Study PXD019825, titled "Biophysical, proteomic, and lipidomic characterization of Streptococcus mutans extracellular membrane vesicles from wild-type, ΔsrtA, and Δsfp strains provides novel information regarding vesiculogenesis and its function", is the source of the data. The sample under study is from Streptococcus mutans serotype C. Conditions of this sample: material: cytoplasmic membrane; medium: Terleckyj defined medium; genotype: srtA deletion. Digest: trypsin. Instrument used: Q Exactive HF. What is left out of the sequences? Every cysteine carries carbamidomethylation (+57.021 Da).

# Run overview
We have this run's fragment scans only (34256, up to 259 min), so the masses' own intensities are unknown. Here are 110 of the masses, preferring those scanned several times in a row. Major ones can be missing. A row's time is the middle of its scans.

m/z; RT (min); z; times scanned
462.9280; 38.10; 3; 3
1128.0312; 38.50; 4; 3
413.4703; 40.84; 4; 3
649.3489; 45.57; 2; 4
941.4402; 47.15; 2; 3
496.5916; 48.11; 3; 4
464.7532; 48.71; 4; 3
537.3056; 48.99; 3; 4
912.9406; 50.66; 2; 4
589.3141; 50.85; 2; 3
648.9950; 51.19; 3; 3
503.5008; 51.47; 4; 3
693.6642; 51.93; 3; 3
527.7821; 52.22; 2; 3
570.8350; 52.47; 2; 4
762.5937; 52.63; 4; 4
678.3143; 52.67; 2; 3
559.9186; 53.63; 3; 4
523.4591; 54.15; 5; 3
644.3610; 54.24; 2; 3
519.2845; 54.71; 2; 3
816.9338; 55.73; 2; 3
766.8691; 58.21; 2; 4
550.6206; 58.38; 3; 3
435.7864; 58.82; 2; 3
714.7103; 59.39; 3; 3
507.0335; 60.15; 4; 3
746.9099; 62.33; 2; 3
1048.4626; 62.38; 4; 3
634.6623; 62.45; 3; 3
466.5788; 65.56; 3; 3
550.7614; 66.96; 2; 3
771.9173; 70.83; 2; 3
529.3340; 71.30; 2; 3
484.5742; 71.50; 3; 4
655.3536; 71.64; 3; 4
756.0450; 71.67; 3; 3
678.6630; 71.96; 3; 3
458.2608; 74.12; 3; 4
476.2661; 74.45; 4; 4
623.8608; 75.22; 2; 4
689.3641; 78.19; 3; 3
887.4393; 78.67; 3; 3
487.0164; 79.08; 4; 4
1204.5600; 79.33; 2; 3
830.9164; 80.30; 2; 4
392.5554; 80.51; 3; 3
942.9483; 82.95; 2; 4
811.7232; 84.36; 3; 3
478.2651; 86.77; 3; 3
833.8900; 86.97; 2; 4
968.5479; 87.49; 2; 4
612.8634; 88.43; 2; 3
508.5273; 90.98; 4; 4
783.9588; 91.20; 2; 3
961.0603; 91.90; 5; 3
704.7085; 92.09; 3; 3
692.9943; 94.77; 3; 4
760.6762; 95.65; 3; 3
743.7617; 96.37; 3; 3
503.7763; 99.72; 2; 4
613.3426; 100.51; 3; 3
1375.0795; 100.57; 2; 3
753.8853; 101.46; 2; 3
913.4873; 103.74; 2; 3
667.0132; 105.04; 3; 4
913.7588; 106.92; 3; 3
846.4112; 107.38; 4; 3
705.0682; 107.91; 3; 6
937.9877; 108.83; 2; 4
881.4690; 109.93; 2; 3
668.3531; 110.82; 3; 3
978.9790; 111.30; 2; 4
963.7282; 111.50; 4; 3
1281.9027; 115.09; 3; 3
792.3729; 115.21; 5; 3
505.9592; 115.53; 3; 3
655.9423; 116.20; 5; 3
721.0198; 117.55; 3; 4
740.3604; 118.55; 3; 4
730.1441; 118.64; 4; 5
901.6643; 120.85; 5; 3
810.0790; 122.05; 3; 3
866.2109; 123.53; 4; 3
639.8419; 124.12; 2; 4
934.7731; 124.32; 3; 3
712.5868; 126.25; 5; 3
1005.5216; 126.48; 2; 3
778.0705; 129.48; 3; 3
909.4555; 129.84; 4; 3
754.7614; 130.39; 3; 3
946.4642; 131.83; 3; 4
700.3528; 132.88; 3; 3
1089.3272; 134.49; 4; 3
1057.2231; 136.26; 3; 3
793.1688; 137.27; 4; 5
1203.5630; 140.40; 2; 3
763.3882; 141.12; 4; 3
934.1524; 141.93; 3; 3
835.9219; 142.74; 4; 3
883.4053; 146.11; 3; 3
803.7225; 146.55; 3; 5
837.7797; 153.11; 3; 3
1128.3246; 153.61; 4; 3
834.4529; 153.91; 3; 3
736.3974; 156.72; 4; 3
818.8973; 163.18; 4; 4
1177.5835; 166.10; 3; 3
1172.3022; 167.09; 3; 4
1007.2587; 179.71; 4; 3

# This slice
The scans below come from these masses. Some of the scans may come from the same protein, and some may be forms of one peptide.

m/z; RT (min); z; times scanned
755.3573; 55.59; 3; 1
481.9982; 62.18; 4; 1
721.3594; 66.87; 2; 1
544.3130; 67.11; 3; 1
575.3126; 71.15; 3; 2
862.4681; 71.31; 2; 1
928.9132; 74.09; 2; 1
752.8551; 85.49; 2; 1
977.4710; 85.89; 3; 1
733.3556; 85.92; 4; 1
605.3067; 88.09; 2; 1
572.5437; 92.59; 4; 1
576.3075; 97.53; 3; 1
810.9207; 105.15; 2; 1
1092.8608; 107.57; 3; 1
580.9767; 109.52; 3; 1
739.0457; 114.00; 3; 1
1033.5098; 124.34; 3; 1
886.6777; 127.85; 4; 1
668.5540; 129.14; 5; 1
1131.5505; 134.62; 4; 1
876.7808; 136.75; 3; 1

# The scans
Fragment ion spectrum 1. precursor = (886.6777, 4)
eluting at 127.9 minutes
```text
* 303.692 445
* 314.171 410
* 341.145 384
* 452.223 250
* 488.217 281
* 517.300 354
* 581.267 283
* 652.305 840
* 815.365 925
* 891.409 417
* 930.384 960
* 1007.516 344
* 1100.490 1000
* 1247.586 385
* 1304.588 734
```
Matched peaks: y3 +NYR at 452.223, y4 +E at 581.267, y5 +A at 652.305, y6 +Y at 815.365, y7 +D at 930.384, y9 +GL at 1100.490, y11 +GF at 1304.588, b3 +VVD at 314.171, b8 at 891.409, internal PNE at 341.145, internal PNEF at 488.217
Proposed peptide: VVDIDADYVCYKVPNEFIVGFGLDYAENYR
Posterior probability: 90%
Next best: none
Source protein: Hypoxanthine-guanine phosphoribosyltransferase (hpt, Q8DWM8)

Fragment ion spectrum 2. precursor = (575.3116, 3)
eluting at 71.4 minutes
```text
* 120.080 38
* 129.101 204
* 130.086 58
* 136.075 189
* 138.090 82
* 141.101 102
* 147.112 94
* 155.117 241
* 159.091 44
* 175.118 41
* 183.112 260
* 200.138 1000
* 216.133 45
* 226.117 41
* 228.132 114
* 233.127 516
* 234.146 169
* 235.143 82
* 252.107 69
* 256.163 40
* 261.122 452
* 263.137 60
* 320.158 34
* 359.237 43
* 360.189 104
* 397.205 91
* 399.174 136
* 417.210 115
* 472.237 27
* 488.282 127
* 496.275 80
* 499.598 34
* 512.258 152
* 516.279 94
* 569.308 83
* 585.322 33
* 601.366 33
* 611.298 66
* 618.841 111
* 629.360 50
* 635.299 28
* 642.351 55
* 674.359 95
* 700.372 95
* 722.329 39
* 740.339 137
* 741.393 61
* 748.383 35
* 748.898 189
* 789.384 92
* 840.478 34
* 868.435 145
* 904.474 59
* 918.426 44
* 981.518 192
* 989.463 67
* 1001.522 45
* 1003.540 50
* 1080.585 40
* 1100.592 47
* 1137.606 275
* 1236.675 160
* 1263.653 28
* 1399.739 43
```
Matched peaks: y1 +K at 147.112, y2 +S at 234.146, y3 +Y at 397.205, y4 +V at 496.275, y5 +D at 611.298, y6 +E at 740.339, y7 +K at 868.435, y8 +L at 981.518, y9 +V at 1080.585, y10 +G at 1137.606, y10^2 at 569.308, y11 +V at 1236.675, y11^2 at 618.841, y12 +Y at 1399.739, y12^2 at 700.372, y13^2 +P at 748.898, y13^3 at 499.598, b2 +NL at 228.132, y1-H2O at 129.101, y1-NH3 at 130.086, y2-H2O at 216.133, y6-H2O at 722.329, a2 at 200.138, internal PY-CO at 233.127, internal YV-CO at 235.143, internal VGV at 256.163, internal PY at 261.122, internal YV at 263.137, internal YVG at 320.158, internal PYV at 360.189, internal PYVG at 417.210, internal KEDV at 472.237, internal PYVGV at 516.279, internal PYVGVL at 629.360, immonium Y at 136.075
Proposed peptide: NLPYVGVLKEDVYSK
Posterior probability: 99%
Next best: none
Source protein: Hypoxanthine-guanine phosphoribosyltransferase (hpt, Q8DWM8)
Looks chimeric with: NHFIPQAEDWEALR, charge 3, m/z 575.95; its peaks: y1 at 175.118, b2 at 252.107, y3 at 359.237, b3 at 399.174, y4 at 488.282, b4 at 512.258, y5 at 674.359, y6 at 789.384, y7 at 918.426, y8 at 989.463

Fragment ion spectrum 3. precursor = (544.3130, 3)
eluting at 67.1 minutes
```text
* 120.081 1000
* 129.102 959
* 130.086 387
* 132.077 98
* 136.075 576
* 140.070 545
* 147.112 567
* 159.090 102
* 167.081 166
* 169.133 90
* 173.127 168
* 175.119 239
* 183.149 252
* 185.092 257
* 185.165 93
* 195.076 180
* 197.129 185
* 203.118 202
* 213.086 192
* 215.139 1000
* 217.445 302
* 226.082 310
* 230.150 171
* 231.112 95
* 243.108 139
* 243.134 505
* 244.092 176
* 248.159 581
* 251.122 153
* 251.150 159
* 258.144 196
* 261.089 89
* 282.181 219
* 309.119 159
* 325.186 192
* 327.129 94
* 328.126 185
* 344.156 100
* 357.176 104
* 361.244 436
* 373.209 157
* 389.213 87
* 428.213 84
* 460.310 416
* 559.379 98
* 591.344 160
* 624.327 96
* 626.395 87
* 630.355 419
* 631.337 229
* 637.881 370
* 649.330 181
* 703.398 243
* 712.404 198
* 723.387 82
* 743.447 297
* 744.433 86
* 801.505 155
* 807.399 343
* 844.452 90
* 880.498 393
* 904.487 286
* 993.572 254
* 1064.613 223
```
Matched peaks: y1 +K at 147.112, y3 +NQ at 389.213, y5 +IQ at 630.355, y7 +HL at 880.498, y8 +L at 993.572, y9 +A at 1064.613, y11^2 +PL at 637.881, b2 +LE at 243.134, b3 +N at 357.176, y1-H2O at 129.102, y1-NH3 at 130.086, y2-NH3 at 258.144, a2 at 215.139, internal PLA at 282.181, internal NPL at 325.186
Proposed peptide: LENPLALHLIQNQK
Posterior probability: 99%
Next best: none
Source protein: AAA family ATPase (IGS65_001520, A0AAX1K360)
Looks chimeric with: QDIAPVVVSACQTLK, charge 3, m/z 543.63; its peaks: b2 at 244.092, y3 at 361.244, b4 at 428.213, y5 at 649.330, y7 at 807.399

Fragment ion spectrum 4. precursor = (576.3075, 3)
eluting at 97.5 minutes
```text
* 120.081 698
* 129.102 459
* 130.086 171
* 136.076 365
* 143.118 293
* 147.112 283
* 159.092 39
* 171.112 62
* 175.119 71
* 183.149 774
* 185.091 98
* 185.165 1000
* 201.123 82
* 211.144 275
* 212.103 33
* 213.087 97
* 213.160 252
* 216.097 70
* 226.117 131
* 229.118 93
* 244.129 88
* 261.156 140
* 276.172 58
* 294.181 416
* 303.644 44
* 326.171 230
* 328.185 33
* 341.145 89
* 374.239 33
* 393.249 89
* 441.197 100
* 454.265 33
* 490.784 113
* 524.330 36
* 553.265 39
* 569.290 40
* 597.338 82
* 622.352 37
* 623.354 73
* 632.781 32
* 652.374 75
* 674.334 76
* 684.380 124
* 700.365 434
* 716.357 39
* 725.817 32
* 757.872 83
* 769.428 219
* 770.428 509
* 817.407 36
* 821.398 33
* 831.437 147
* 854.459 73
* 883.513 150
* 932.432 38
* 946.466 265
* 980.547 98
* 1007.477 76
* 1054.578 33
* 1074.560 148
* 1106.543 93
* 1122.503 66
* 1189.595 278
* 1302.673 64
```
Matched peaks: y1 +K at 147.112, y2 +F at 294.181, y3 +V at 393.249, y5 +GF at 597.338, y7 +FS at 831.437, y8 +D at 946.466, y9 +K at 1074.560, y10 +D at 1189.595, y11 +L at 1302.673, y12^2 +P at 700.365, y13^2 +D at 757.872, b2 +VI at 213.160, b3 +D at 328.185, y1-H2O at 129.102, y1-NH3 at 130.086, y2-H2O at 276.172, a2 at 185.165, internal PL-CO at 183.149, internal DP-CO at 185.091, internal ID-CO at 201.123, internal PL at 211.144, internal DP at 213.087, internal ID at 229.118, internal DK at 244.129, internal IDP at 326.171, internal DPLD at 441.197, internal PLDK at 454.265, internal PLDKD at 569.290, internal PLDKDF at 716.357, immonium F at 120.081
Proposed peptide: VIDPLDKDFSGFVFK
Posterior probability: 99%
Next best: none
Source protein: Peptide chain release factor 3 (prfC, Q8DV91)

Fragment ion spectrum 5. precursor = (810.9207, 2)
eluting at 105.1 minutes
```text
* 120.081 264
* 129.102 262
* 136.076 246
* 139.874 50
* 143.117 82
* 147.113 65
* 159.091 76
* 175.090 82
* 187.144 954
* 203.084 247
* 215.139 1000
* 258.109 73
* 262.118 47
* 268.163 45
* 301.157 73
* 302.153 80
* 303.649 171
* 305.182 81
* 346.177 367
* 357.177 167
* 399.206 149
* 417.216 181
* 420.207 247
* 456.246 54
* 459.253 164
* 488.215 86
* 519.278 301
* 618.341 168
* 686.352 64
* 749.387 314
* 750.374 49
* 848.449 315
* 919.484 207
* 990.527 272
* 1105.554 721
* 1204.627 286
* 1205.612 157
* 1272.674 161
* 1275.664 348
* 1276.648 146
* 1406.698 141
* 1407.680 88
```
Matched peaks: y1 +K at 147.113, y3 +SA at 305.182, y4 +D at 420.207, y5 +V at 519.278, y6 +V at 618.341, y7 +M at 749.387, y8 +V at 848.449, y9 +A at 919.484, y10 +A at 990.527, y11 +D at 1105.554, y12 +V at 1204.627, y13 +A at 1275.664, y14 +M at 1406.698, b2 +TL at 215.139, b3 +M at 346.177, b4 +A at 417.216, y1-H2O at 129.102, b4-H2O at 399.206, a2 at 187.144, internal MA-CO at 175.090, internal MA at 203.084, internal DAA at 258.109, internal MAV at 302.153, internal AVDA at 357.177
Proposed peptide: TLMAVDAAVMVVDSAK
Posterior probability: 99%
Next best: none
Source protein: Peptide chain release factor 3 (prfC, Q8DV91)

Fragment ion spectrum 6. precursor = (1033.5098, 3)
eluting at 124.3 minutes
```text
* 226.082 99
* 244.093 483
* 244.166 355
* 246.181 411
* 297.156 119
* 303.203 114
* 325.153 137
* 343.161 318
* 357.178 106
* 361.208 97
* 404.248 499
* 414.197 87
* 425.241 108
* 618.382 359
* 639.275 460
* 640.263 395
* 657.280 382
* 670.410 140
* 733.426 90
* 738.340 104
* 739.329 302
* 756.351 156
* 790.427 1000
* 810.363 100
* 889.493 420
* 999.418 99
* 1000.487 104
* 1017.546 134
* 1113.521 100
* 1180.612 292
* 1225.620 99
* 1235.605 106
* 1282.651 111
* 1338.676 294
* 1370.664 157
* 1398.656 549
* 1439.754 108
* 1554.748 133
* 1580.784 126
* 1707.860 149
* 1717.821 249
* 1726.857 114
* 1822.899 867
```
Matched peaks: y3 +VGK at 303.203, y4 +T at 404.248, y6 +TL at 618.382, y8 +GD at 790.427, y9 +V at 889.493, y10 +Q at 1017.546, y11 +Y at 1180.612, y13 +GT at 1338.676, y14 +T at 1439.754, y15 +D at 1554.748, y16 +Y at 1717.821, b2 +EN at 244.093, b3 +V at 343.161, b6 +ENA at 657.280, b7 +V at 756.351, b10 +AGD at 999.418, b12 +II at 1225.620, b13 +G at 1282.651, b2-H2O at 226.082, b3-H2O at 325.153, b6-H2O at 639.275, b6-NH3 at 640.263, b7-H2O at 738.340, b7-NH3 at 739.329, b8-NH3 at 810.363, internal VENA at 414.197
Proposed peptide: ENVENAVAGDIIGVYDTGTYQVGDTLTVGK
Posterior probability: 99%
Next best: none
Source protein: Peptide chain release factor 3 (prfC, Q8DV91)

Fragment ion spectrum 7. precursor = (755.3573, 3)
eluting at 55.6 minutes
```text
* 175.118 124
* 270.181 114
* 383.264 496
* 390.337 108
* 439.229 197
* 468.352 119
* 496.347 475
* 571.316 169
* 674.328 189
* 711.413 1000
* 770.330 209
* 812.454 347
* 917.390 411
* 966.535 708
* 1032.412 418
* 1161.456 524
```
Matched peaks: y1 +R at 175.118, y3 +TY at 439.229, y6 +SED at 770.330, y7 +F at 917.390, y8 +D at 1032.412, y9 +E at 1161.456, b6 at 711.413, b7 +T at 812.454, b9 +PG at 966.535, b12^2 +HED at 674.328
Proposed peptide: RVNILDTPGHEDFSEDTYR
Posterior probability: 99%
Next best: none
Source protein: Peptide chain release factor 3 (prfC, Q8DV91)

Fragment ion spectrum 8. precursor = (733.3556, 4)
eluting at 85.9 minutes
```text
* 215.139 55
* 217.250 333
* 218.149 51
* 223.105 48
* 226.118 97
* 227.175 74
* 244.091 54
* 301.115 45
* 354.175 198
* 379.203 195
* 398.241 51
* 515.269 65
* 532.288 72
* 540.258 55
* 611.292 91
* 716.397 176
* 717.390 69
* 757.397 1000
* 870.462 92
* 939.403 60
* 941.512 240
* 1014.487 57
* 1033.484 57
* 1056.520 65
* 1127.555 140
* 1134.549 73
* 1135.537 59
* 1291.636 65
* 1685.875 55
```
Matched peaks: y2 +AK at 218.149, y4 +QW at 532.288, y6 +PQ at 757.397, y6^2 at 379.203, y8 +AI at 941.512, b2 +LL at 227.175, b9 at 1056.520, b10 +A at 1127.555, internal PQ at 226.118, internal NE at 244.091, internal GNE at 301.115, internal PQQ at 354.175, internal PQQW at 540.258, internal PQQWA at 611.292
Proposed peptide: LLLSHQCGFASCDSGNELAIPQQWAK
Posterior probability: 90%
Next best: none
Source protein: Cobalamin-independent methionine synthase II family protein (IGS65_001245, A0AAX1K2Z1)

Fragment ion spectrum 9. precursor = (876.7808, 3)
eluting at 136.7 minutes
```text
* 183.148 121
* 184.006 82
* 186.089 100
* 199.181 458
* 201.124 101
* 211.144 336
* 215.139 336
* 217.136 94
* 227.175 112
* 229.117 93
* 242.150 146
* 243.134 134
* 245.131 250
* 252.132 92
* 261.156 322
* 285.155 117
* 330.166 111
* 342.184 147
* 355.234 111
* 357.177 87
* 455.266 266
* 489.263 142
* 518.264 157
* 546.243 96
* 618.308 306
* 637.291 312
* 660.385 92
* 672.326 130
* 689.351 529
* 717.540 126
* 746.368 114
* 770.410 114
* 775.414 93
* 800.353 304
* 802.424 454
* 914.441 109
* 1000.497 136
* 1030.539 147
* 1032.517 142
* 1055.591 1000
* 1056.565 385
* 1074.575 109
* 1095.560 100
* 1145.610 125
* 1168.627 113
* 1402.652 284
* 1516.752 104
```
Matched peaks: -
Proposed peptide: none found

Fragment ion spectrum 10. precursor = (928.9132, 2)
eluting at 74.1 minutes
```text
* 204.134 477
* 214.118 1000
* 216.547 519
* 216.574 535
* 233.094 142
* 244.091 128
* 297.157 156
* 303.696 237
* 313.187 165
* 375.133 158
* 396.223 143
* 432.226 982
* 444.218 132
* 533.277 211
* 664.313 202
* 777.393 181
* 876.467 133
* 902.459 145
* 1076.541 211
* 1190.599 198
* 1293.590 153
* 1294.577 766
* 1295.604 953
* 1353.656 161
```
Matched peaks: y2 +GK at 204.134, y4 +PM at 432.226, y5 +T at 533.277, y6 +M at 664.313, y7 +I at 777.393, y8 +V at 876.467, y10 +AE at 1076.541, y11 +N at 1190.599, y12 +Y at 1353.656, b3 +MEN at 375.133, a2 at 233.094
Proposed peptide: MENEYNAEVIMTPMGK
Posterior probability: 99%
Next best: none
Source protein: Peptide chain release factor 3 (prfC, Q8DV91)

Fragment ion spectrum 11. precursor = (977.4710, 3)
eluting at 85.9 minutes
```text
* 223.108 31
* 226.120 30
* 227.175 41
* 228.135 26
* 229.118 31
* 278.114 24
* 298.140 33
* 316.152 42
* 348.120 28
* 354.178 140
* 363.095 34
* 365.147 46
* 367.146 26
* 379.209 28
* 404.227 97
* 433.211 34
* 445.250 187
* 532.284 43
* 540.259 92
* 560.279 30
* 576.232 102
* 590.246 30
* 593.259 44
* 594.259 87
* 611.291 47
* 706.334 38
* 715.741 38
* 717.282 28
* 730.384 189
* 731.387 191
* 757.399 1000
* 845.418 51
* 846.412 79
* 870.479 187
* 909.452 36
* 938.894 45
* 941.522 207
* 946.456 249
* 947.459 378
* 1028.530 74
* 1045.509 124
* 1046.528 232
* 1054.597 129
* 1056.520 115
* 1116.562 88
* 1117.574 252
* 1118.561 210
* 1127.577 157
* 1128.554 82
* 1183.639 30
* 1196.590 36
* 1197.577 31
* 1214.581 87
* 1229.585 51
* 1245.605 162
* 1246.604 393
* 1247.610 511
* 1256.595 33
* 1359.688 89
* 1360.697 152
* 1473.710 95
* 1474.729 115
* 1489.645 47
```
Same neutral mass as scan 8, in a different charge state and at about the same time. The peaks in common include that scan's b2, b9, y4, y6 and y8.
Matched peaks: y3 +WAK at 404.227, y4 +Q at 532.284, y6 +PQ at 757.399, y7 +I at 870.479, y8 +A at 941.522, y9 +L at 1054.597, y10 +E at 1183.639, b2 +LL at 227.175, b8 at 909.452, b9 +F at 1056.520, b11 +AS at 1214.581, b13 +CD at 1489.645, b17^2 at 938.894, b11-H2O at 1196.590, b11-NH3 at 1197.577, a9 at 1028.530, internal PQQ at 354.178, internal SCD at 363.095, internal PQQWA at 611.291
Proposed peptide: LLLSHQCGFASCDSGNELAIPQQWAK
Posterior probability: 99%
Next best: none
Source protein: Cobalamin-independent methionine synthase II family protein (IGS65_001245, A0AAX1K2Z1)
Looks chimeric with: LDSYNIEAVTDGIDAQAR, charge 2, m/z 975.97; its peaks: b2 at 229.118, y4 at 445.250, y5 at 560.279, b6 at 706.334, y7 at 730.384, y9 at 946.456, y11 at 1116.562, y12 at 1245.605

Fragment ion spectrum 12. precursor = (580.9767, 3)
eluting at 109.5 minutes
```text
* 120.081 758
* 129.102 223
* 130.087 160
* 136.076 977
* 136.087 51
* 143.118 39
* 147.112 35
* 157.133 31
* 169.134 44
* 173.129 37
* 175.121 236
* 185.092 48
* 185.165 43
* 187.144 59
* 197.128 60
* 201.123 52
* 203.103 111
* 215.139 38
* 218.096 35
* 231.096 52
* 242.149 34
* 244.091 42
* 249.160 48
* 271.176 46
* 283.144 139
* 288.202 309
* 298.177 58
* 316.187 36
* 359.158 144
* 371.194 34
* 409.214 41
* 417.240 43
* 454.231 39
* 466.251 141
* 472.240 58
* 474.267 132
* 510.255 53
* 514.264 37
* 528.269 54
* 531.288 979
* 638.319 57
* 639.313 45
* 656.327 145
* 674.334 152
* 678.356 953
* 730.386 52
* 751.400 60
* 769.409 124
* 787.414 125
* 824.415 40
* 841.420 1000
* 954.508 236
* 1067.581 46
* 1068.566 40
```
Matched peaks: y1 +R at 175.121, y2 +I at 288.202, y4 +GE at 474.267, y5 +G at 531.288, y6 +F at 678.356, y7 +Y at 841.420, y8 +L at 954.508, y9 +L at 1067.581, b2 +TT at 203.103, b3 +I at 316.187, b4 +T at 417.240, b6 +EQ at 674.334, b7 +L at 787.414, y2-NH3 at 271.176, y5-NH3 at 514.264, b2-H2O at 185.092, b3-H2O at 298.177, b5-H2O at 528.269, b6-H2O at 656.327, b7-H2O at 769.409, internal TI-CO at 187.144, internal TI-H2O at 197.128, internal TI at 215.139, internal TE at 231.096, internal QL at 242.149, internal GGE at 244.091, internal TEQ at 359.158, internal EQL at 371.194, internal ITEQ at 472.240, immonium F at 120.081, immonium Y at 136.076
Proposed peptide: TTITEQLLYFGGEIR
Posterior probability: 99%
Next best: none
Source protein: Peptide chain release factor 3 (prfC, Q8DV91)

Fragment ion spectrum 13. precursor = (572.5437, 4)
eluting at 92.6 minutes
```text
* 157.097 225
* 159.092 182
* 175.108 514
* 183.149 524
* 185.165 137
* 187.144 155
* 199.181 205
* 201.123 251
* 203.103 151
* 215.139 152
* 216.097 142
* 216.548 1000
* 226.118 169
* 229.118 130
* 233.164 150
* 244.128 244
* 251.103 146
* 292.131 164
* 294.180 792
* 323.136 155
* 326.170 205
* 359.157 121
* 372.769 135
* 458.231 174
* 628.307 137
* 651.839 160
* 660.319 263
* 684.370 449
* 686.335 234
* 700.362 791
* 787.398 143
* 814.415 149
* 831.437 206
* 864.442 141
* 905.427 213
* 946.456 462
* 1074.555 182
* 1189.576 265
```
Against scan 4, the neutral mass is about 560.25 Da heavier. Shared peaks include that scan's y2, y7, y8, y9, y10 and y12^2.
Matched peaks: y2 +FK at 294.180, y6 at 684.370, y7 +F at 831.437, y8 +D at 946.456, y9 +K at 1074.555, y10 +D at 1189.576, y11^2 +L at 651.839, y12^2 +P at 700.362, y14^2 +ID at 814.415, b2 +TT at 203.103, b6 at 660.319, a2 at 175.108, internal ID-CO at 201.123, internal ID at 229.118, internal DK at 244.128, internal IDP at 326.170
Proposed peptide: TTDDKVIDPLDKDFSGFVFK
Posterior probability: 99%
Next best: none
Source protein: Peptide chain release factor 3 (prfC, Q8DV91)

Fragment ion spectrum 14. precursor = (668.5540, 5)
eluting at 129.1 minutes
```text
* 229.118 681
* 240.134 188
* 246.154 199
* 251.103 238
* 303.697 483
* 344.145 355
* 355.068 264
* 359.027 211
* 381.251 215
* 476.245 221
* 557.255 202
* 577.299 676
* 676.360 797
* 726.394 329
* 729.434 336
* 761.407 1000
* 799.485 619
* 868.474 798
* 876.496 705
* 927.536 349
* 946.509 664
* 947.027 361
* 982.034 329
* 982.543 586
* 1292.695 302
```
Matched peaks: y12 at 1292.695, y15^2 +ASA at 761.407, y17^2 +TL at 868.474, y19^2 +GV at 946.509, y20^2 +A at 982.034, y22^3 +DV at 726.394, internal IDD at 344.145, internal IYAQ at 476.245, y20^2 M+1 at 982.543
Proposed peptide: SNTGIYAQVIDDVAGVTLASASTLDKEVSKGTK
Posterior probability: 60%
Next best: none
Source protein: Large ribosomal subunit protein uL18 (rplR, Q8DS29), if the peptide is right

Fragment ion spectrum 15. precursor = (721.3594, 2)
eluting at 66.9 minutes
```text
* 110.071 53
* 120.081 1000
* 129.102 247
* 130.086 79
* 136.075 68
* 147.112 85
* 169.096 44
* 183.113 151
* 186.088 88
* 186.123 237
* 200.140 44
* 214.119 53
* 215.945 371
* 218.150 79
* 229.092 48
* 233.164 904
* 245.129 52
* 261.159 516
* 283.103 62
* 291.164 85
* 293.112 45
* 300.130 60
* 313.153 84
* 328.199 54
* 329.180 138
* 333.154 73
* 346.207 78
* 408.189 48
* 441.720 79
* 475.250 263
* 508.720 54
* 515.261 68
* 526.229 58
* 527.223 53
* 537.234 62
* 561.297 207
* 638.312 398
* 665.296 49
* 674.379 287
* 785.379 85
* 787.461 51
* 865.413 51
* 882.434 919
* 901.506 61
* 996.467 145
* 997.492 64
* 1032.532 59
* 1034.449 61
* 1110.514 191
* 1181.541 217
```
Matched peaks: y1 +K at 147.112, y2 +A at 218.150, y3 +Q at 346.207, y4 +E at 475.250, y5 +Y at 638.312, y6 +F at 785.379, y7 +P at 882.434, y7^2 at 441.720, y8 +N at 996.467, y9 +N at 1110.514, y10 +A at 1181.541, b2 +LF at 261.159, y1-H2O at 129.102, y1-NH3 at 130.086, y2-H2O at 200.140, y3-H2O at 328.199, y3-NH3 at 329.180, y7-NH3 at 865.413, a2 at 233.164, internal AN at 186.088, internal NN at 229.092, internal PF at 245.129, internal YE at 293.112, internal ANN at 300.130, internal FAN at 333.154, internal PFY at 408.189, internal PFYE at 537.234, immonium F at 120.081, immonium Y at 136.075
Proposed peptide: LFANNPFYEQAK
Posterior probability: 99%
Next best: none
Source protein: Peptide chain release factor 3 (prfC, Q8DV91)

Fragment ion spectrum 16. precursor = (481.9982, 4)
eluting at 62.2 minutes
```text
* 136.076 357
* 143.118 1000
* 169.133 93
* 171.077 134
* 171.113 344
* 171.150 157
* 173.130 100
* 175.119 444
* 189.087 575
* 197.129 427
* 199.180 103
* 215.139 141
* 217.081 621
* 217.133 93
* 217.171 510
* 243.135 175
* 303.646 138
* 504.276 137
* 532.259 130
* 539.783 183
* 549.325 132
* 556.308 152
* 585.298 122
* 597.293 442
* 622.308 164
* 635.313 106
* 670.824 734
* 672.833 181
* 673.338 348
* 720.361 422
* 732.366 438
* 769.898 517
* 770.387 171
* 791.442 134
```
Matched peaks: y1 +R at 175.119, y4 +YHG at 532.259, y9^2 at 539.783, y10^2 +D at 597.293, y11^2 +F at 670.824, y12^2 +V at 720.361, y13^2 +V at 769.898, b2 +GI at 171.113, a2 at 143.118, internal SE-CO at 189.087, internal SE at 217.081, immonium Y at 136.076
Proposed peptide: GISEVVFDRGGYLYHGR
Posterior probability: 99%
Next best: none
Source protein: Large ribosomal subunit protein uL18 (rplR, Q8DS29)

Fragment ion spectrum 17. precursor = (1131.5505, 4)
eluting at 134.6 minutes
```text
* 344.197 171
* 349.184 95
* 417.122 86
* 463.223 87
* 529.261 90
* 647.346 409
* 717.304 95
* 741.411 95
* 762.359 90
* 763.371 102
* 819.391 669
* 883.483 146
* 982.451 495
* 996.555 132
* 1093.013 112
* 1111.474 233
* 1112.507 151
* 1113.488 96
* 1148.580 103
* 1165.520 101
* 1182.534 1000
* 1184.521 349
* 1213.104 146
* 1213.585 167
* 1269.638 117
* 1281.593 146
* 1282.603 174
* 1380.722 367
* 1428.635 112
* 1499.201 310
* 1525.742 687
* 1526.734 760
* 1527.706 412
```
Matched peaks: -
Proposed peptide: unassigned

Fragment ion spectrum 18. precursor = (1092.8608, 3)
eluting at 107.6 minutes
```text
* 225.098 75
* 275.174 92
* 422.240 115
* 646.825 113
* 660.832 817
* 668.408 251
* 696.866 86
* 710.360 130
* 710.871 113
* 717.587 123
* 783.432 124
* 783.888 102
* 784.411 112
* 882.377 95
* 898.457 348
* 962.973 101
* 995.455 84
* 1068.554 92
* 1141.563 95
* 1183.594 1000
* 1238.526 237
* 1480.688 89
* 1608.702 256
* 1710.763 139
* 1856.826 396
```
Matched peaks: -
Proposed peptide: unknown

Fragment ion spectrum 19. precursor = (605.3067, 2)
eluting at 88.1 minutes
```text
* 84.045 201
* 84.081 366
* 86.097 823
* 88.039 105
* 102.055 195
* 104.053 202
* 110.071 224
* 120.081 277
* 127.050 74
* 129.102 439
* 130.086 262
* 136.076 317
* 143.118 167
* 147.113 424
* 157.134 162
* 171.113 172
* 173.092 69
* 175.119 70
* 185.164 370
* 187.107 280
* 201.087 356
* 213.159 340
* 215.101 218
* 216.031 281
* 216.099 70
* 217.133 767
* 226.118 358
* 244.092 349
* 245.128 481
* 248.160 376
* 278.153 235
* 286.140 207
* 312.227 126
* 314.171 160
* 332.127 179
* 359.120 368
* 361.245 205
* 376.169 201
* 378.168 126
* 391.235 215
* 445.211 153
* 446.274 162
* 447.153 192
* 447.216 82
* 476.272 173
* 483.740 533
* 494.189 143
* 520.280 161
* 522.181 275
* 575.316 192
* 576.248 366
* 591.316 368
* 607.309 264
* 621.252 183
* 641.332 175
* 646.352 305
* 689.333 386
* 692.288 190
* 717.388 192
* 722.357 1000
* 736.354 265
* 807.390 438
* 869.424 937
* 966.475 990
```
Matched peaks: y1 +K at 147.113, y2 +M at 278.153, y3 +L at 391.235, y4 +E at 520.280, y5 +A at 591.316, y6 +M at 722.357, y7 +F at 869.424, y8 +P at 966.475, y8^2 at 483.740, y1-H2O at 129.102, y1-NH3 at 130.086, b2-H2O at 127.050, b3-H2O at 226.118, internal AEL at 314.171, internal MAE at 332.127, internal PFM at 376.169, internal MAEL at 445.211, internal PFMAE at 576.248, internal PFMAEL at 689.333, immonium E-H2O at 84.045, immonium K-NH3 at 84.081, immonium L/I at 86.097, immonium E at 102.055, immonium M at 104.053, immonium F at 120.081
Proposed peptide: GSVPFMAELMK
Posterior probability: 99%
Next best: none
Source protein: Hypoxanthine-guanine phosphoribosyltransferase (hpt, Q8DWM8)
Looks chimeric with: NEDYVAVDVAEMDITK, charge 3, m/z 604.62; its peaks: b2 at 244.092, y2 at 248.160, b3 at 359.120, y3 at 361.245, y4 at 476.272, b4 at 522.181, y5 at 607.309, b5 at 621.252, b6 at 692.288, y6 at 736.354, y7 at 807.390

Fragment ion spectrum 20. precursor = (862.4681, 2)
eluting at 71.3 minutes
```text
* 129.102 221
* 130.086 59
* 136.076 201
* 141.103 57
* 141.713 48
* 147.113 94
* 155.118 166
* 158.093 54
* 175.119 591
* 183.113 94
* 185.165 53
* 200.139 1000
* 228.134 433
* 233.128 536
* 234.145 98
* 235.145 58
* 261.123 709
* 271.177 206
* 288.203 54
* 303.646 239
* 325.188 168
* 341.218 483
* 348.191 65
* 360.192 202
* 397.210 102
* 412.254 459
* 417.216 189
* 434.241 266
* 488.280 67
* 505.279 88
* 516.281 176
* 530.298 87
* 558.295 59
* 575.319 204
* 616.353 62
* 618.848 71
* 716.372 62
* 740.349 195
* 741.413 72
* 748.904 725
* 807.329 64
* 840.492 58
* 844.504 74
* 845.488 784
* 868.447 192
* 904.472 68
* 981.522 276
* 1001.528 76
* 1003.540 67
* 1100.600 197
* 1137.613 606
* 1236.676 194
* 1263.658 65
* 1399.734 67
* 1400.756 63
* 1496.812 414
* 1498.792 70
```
Same neutral mass as scan 2, in a different charge state and at about the same time. The peaks in common include scan 2's y6, y7, y8, y10, y11, y11^2, y12 and y13^2.
Matched peaks: y1 +K at 147.113, y2 +S at 234.145, y3 +Y at 397.210, y6 +EDV at 740.349, y7 +K at 868.447, y8 +L at 981.522, y10 +GV at 1137.613, y11 +V at 1236.676, y11^2 at 618.848, y12 +Y at 1399.734, y13 +P at 1496.812, y13^2 at 748.904, b2 +NL at 228.134, b3 +P at 325.188, y1-H2O at 129.102, y1-NH3 at 130.086, a2 at 200.139, internal PY-CO at 233.128, internal PY at 261.123, internal PYV at 360.192, internal PYVG at 417.216, internal PYVGV at 516.281, immonium Y at 136.076
Proposed peptide: NLPYVGVLKEDVYSK
Posterior probability: 99%
Next best: none
Source protein: Hypoxanthine-guanine phosphoribosyltransferase (hpt, Q8DWM8)

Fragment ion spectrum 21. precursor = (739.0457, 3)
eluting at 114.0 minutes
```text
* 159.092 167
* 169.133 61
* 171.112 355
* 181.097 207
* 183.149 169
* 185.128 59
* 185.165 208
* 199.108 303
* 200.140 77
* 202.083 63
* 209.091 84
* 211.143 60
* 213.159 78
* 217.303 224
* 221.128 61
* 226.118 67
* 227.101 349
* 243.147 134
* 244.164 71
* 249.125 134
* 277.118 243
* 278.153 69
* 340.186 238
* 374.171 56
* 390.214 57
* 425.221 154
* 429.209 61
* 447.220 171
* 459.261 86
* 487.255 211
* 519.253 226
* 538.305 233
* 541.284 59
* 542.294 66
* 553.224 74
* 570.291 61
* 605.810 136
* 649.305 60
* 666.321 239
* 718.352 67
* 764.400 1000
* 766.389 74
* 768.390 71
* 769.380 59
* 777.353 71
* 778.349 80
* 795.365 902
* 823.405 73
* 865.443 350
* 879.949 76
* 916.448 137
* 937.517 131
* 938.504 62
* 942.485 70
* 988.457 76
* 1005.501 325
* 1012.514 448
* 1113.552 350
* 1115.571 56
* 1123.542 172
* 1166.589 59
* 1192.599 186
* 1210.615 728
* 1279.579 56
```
Matched peaks: y2 +MK at 278.153, y3 +F at 425.221, y4 +L at 538.305, y6 +PE at 764.400, y7 +T at 865.443, y8 +F at 1012.514, y9 +T at 1113.552, y10 +P at 1210.615, y10^2 at 605.810, b2 +NK at 243.147, b3 +F at 390.214, b4 +E at 519.253, b5 +F at 666.321, b6 +E at 795.365, b8 +PL at 1005.501, y10-H2O at 1192.599, b2-NH3 at 226.118, b6-H2O at 777.353, internal PT-CO at 171.112, internal PT-H2O at 181.097, internal PL-CO at 183.149, internal PT at 199.108, internal EP-H2O at 209.091, internal PL at 211.143, internal TF-CO at 221.128, internal EP at 227.101, internal TF at 249.125, internal FE at 277.118, internal EPL at 340.186, internal FEP at 374.171, internal PTFT at 447.220, internal LPTF at 459.261, internal FEPL at 487.255, internal FEFE at 553.224
Proposed peptide: NKFEFEPLPTFTPELFMK
Posterior probability: 99%
Next best: none
Source protein: Peptide chain release factor 3 (prfC, Q8DV91)

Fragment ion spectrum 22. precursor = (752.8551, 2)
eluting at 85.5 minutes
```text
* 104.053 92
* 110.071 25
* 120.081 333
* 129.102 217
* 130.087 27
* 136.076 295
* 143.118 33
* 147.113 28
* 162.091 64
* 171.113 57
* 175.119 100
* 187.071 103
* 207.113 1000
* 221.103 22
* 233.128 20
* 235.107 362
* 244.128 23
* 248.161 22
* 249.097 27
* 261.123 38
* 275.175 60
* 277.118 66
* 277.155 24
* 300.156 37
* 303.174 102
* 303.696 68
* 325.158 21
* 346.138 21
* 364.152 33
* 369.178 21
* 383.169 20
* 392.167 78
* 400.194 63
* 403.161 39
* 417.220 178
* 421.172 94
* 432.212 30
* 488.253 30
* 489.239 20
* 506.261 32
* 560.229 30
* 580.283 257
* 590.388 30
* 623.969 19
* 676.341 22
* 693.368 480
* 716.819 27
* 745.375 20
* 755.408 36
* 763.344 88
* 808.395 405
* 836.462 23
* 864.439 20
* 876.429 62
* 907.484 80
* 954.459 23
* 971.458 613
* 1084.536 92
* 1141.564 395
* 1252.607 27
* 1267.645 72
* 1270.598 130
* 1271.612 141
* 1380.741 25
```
Matched peaks: y1 +R at 175.119, y2 +Q at 303.174, y3 +N at 417.220, y4 +Y at 580.283, y5 +L at 693.368, y6 +D at 808.395, y7 +Y at 971.458, y8 +L at 1084.536, y9 +G at 1141.564, y10 +E at 1270.598, b2 +SF at 235.107, b3 +E at 364.152, b4 +G at 421.172, y3-NH3 at 400.194, y5-NH3 at 676.341, b3-H2O at 346.138, b4-H2O at 403.161, a2 at 207.113, internal GL-CO at 143.118, internal GL at 171.113, internal EG at 187.071, internal FE at 277.118, internal LY at 277.155, internal EGL at 300.156, immonium F at 120.081, immonium Y at 136.076, y10 M+1 at 1271.612
Proposed peptide: SFEGLYDLYNQR
Posterior probability: 99%
Next best: none
Source protein: Peptide chain release factor 3 (prfC, Q8DV91)
Looks chimeric with: MPYVGTNILSSSVAMDKITTK, charge 3, m/z 752.72; its peaks: y1 at 147.113, y2 at 248.161, y5 at 590.388, b7 at 763.344, b8 at 876.429, y13 at 1380.741

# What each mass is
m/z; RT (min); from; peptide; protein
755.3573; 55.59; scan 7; RVNILDTPGHEDFSEDTYR; prfC
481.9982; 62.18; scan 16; GISEVVFDRGGYLYHGR; rplR
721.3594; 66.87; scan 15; LFANNPFYEQAK; prfC
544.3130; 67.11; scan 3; LENPLALHLIQNQK; AAA family ATPase (A0AAX1K360)
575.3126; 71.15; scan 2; NLPYVGVLKEDVYSK; hpt
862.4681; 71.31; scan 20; NLPYVGVLKEDVYSK; hpt
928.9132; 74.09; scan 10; MENEYNAEVIMTPMGK; prfC
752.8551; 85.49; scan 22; SFEGLYDLYNQR; prfC
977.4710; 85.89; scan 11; LLLSHQCGFASCDSGNELAIPQQWAK; Cobalamin-independent methionine synthase II family protein (A0AAX1K2Z1)
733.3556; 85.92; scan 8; LLLSHQCGFASCDSGNELAIPQQWAK; Cobalamin-independent methionine synthase II family protein (A0AAX1K2Z1)
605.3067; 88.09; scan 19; GSVPFMAELMK; hpt
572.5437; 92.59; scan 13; TTDDKVIDPLDKDFSGFVFK; prfC
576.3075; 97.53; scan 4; VIDPLDKDFSGFVFK; prfC
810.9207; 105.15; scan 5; TLMAVDAAVMVVDSAK; prfC
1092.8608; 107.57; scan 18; not assigned; -
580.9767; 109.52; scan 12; TTITEQLLYFGGEIR; prfC
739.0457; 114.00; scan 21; NKFEFEPLPTFTPELFMK; prfC
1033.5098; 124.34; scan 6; ENVENAVAGDIIGVYDTGTYQVGDTLTVGK; prfC
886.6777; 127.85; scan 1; VVDIDADYVCYKVPNEFIVGFGLDYAENYR; hpt
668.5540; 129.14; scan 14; SNTGIYAQVIDDVAGVTLASASTLDKEVSKGTK (uncertain); rplR, if the peptide is right
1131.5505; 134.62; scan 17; not assigned; -
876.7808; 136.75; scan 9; not assigned; -

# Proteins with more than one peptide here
- Scans 1, 2, 19 and 20: 3 peptides of Hypoxanthine-guanine phosphoribosyltransferase (hpt, Q8DWM8). These scans cover residues 44-54 and 136-180 of its 180 residues.
- Scans 4, 5, 6, 7, 10, 12, 13, 15, 21 and 22: 10 peptides of Peptide chain release factor 3 (prfC, Q8DV91). These scans cover residues 24-38, 80-114, 175-186, 205-216, 272-291, 343-390 and 443-458 of its 514 residues.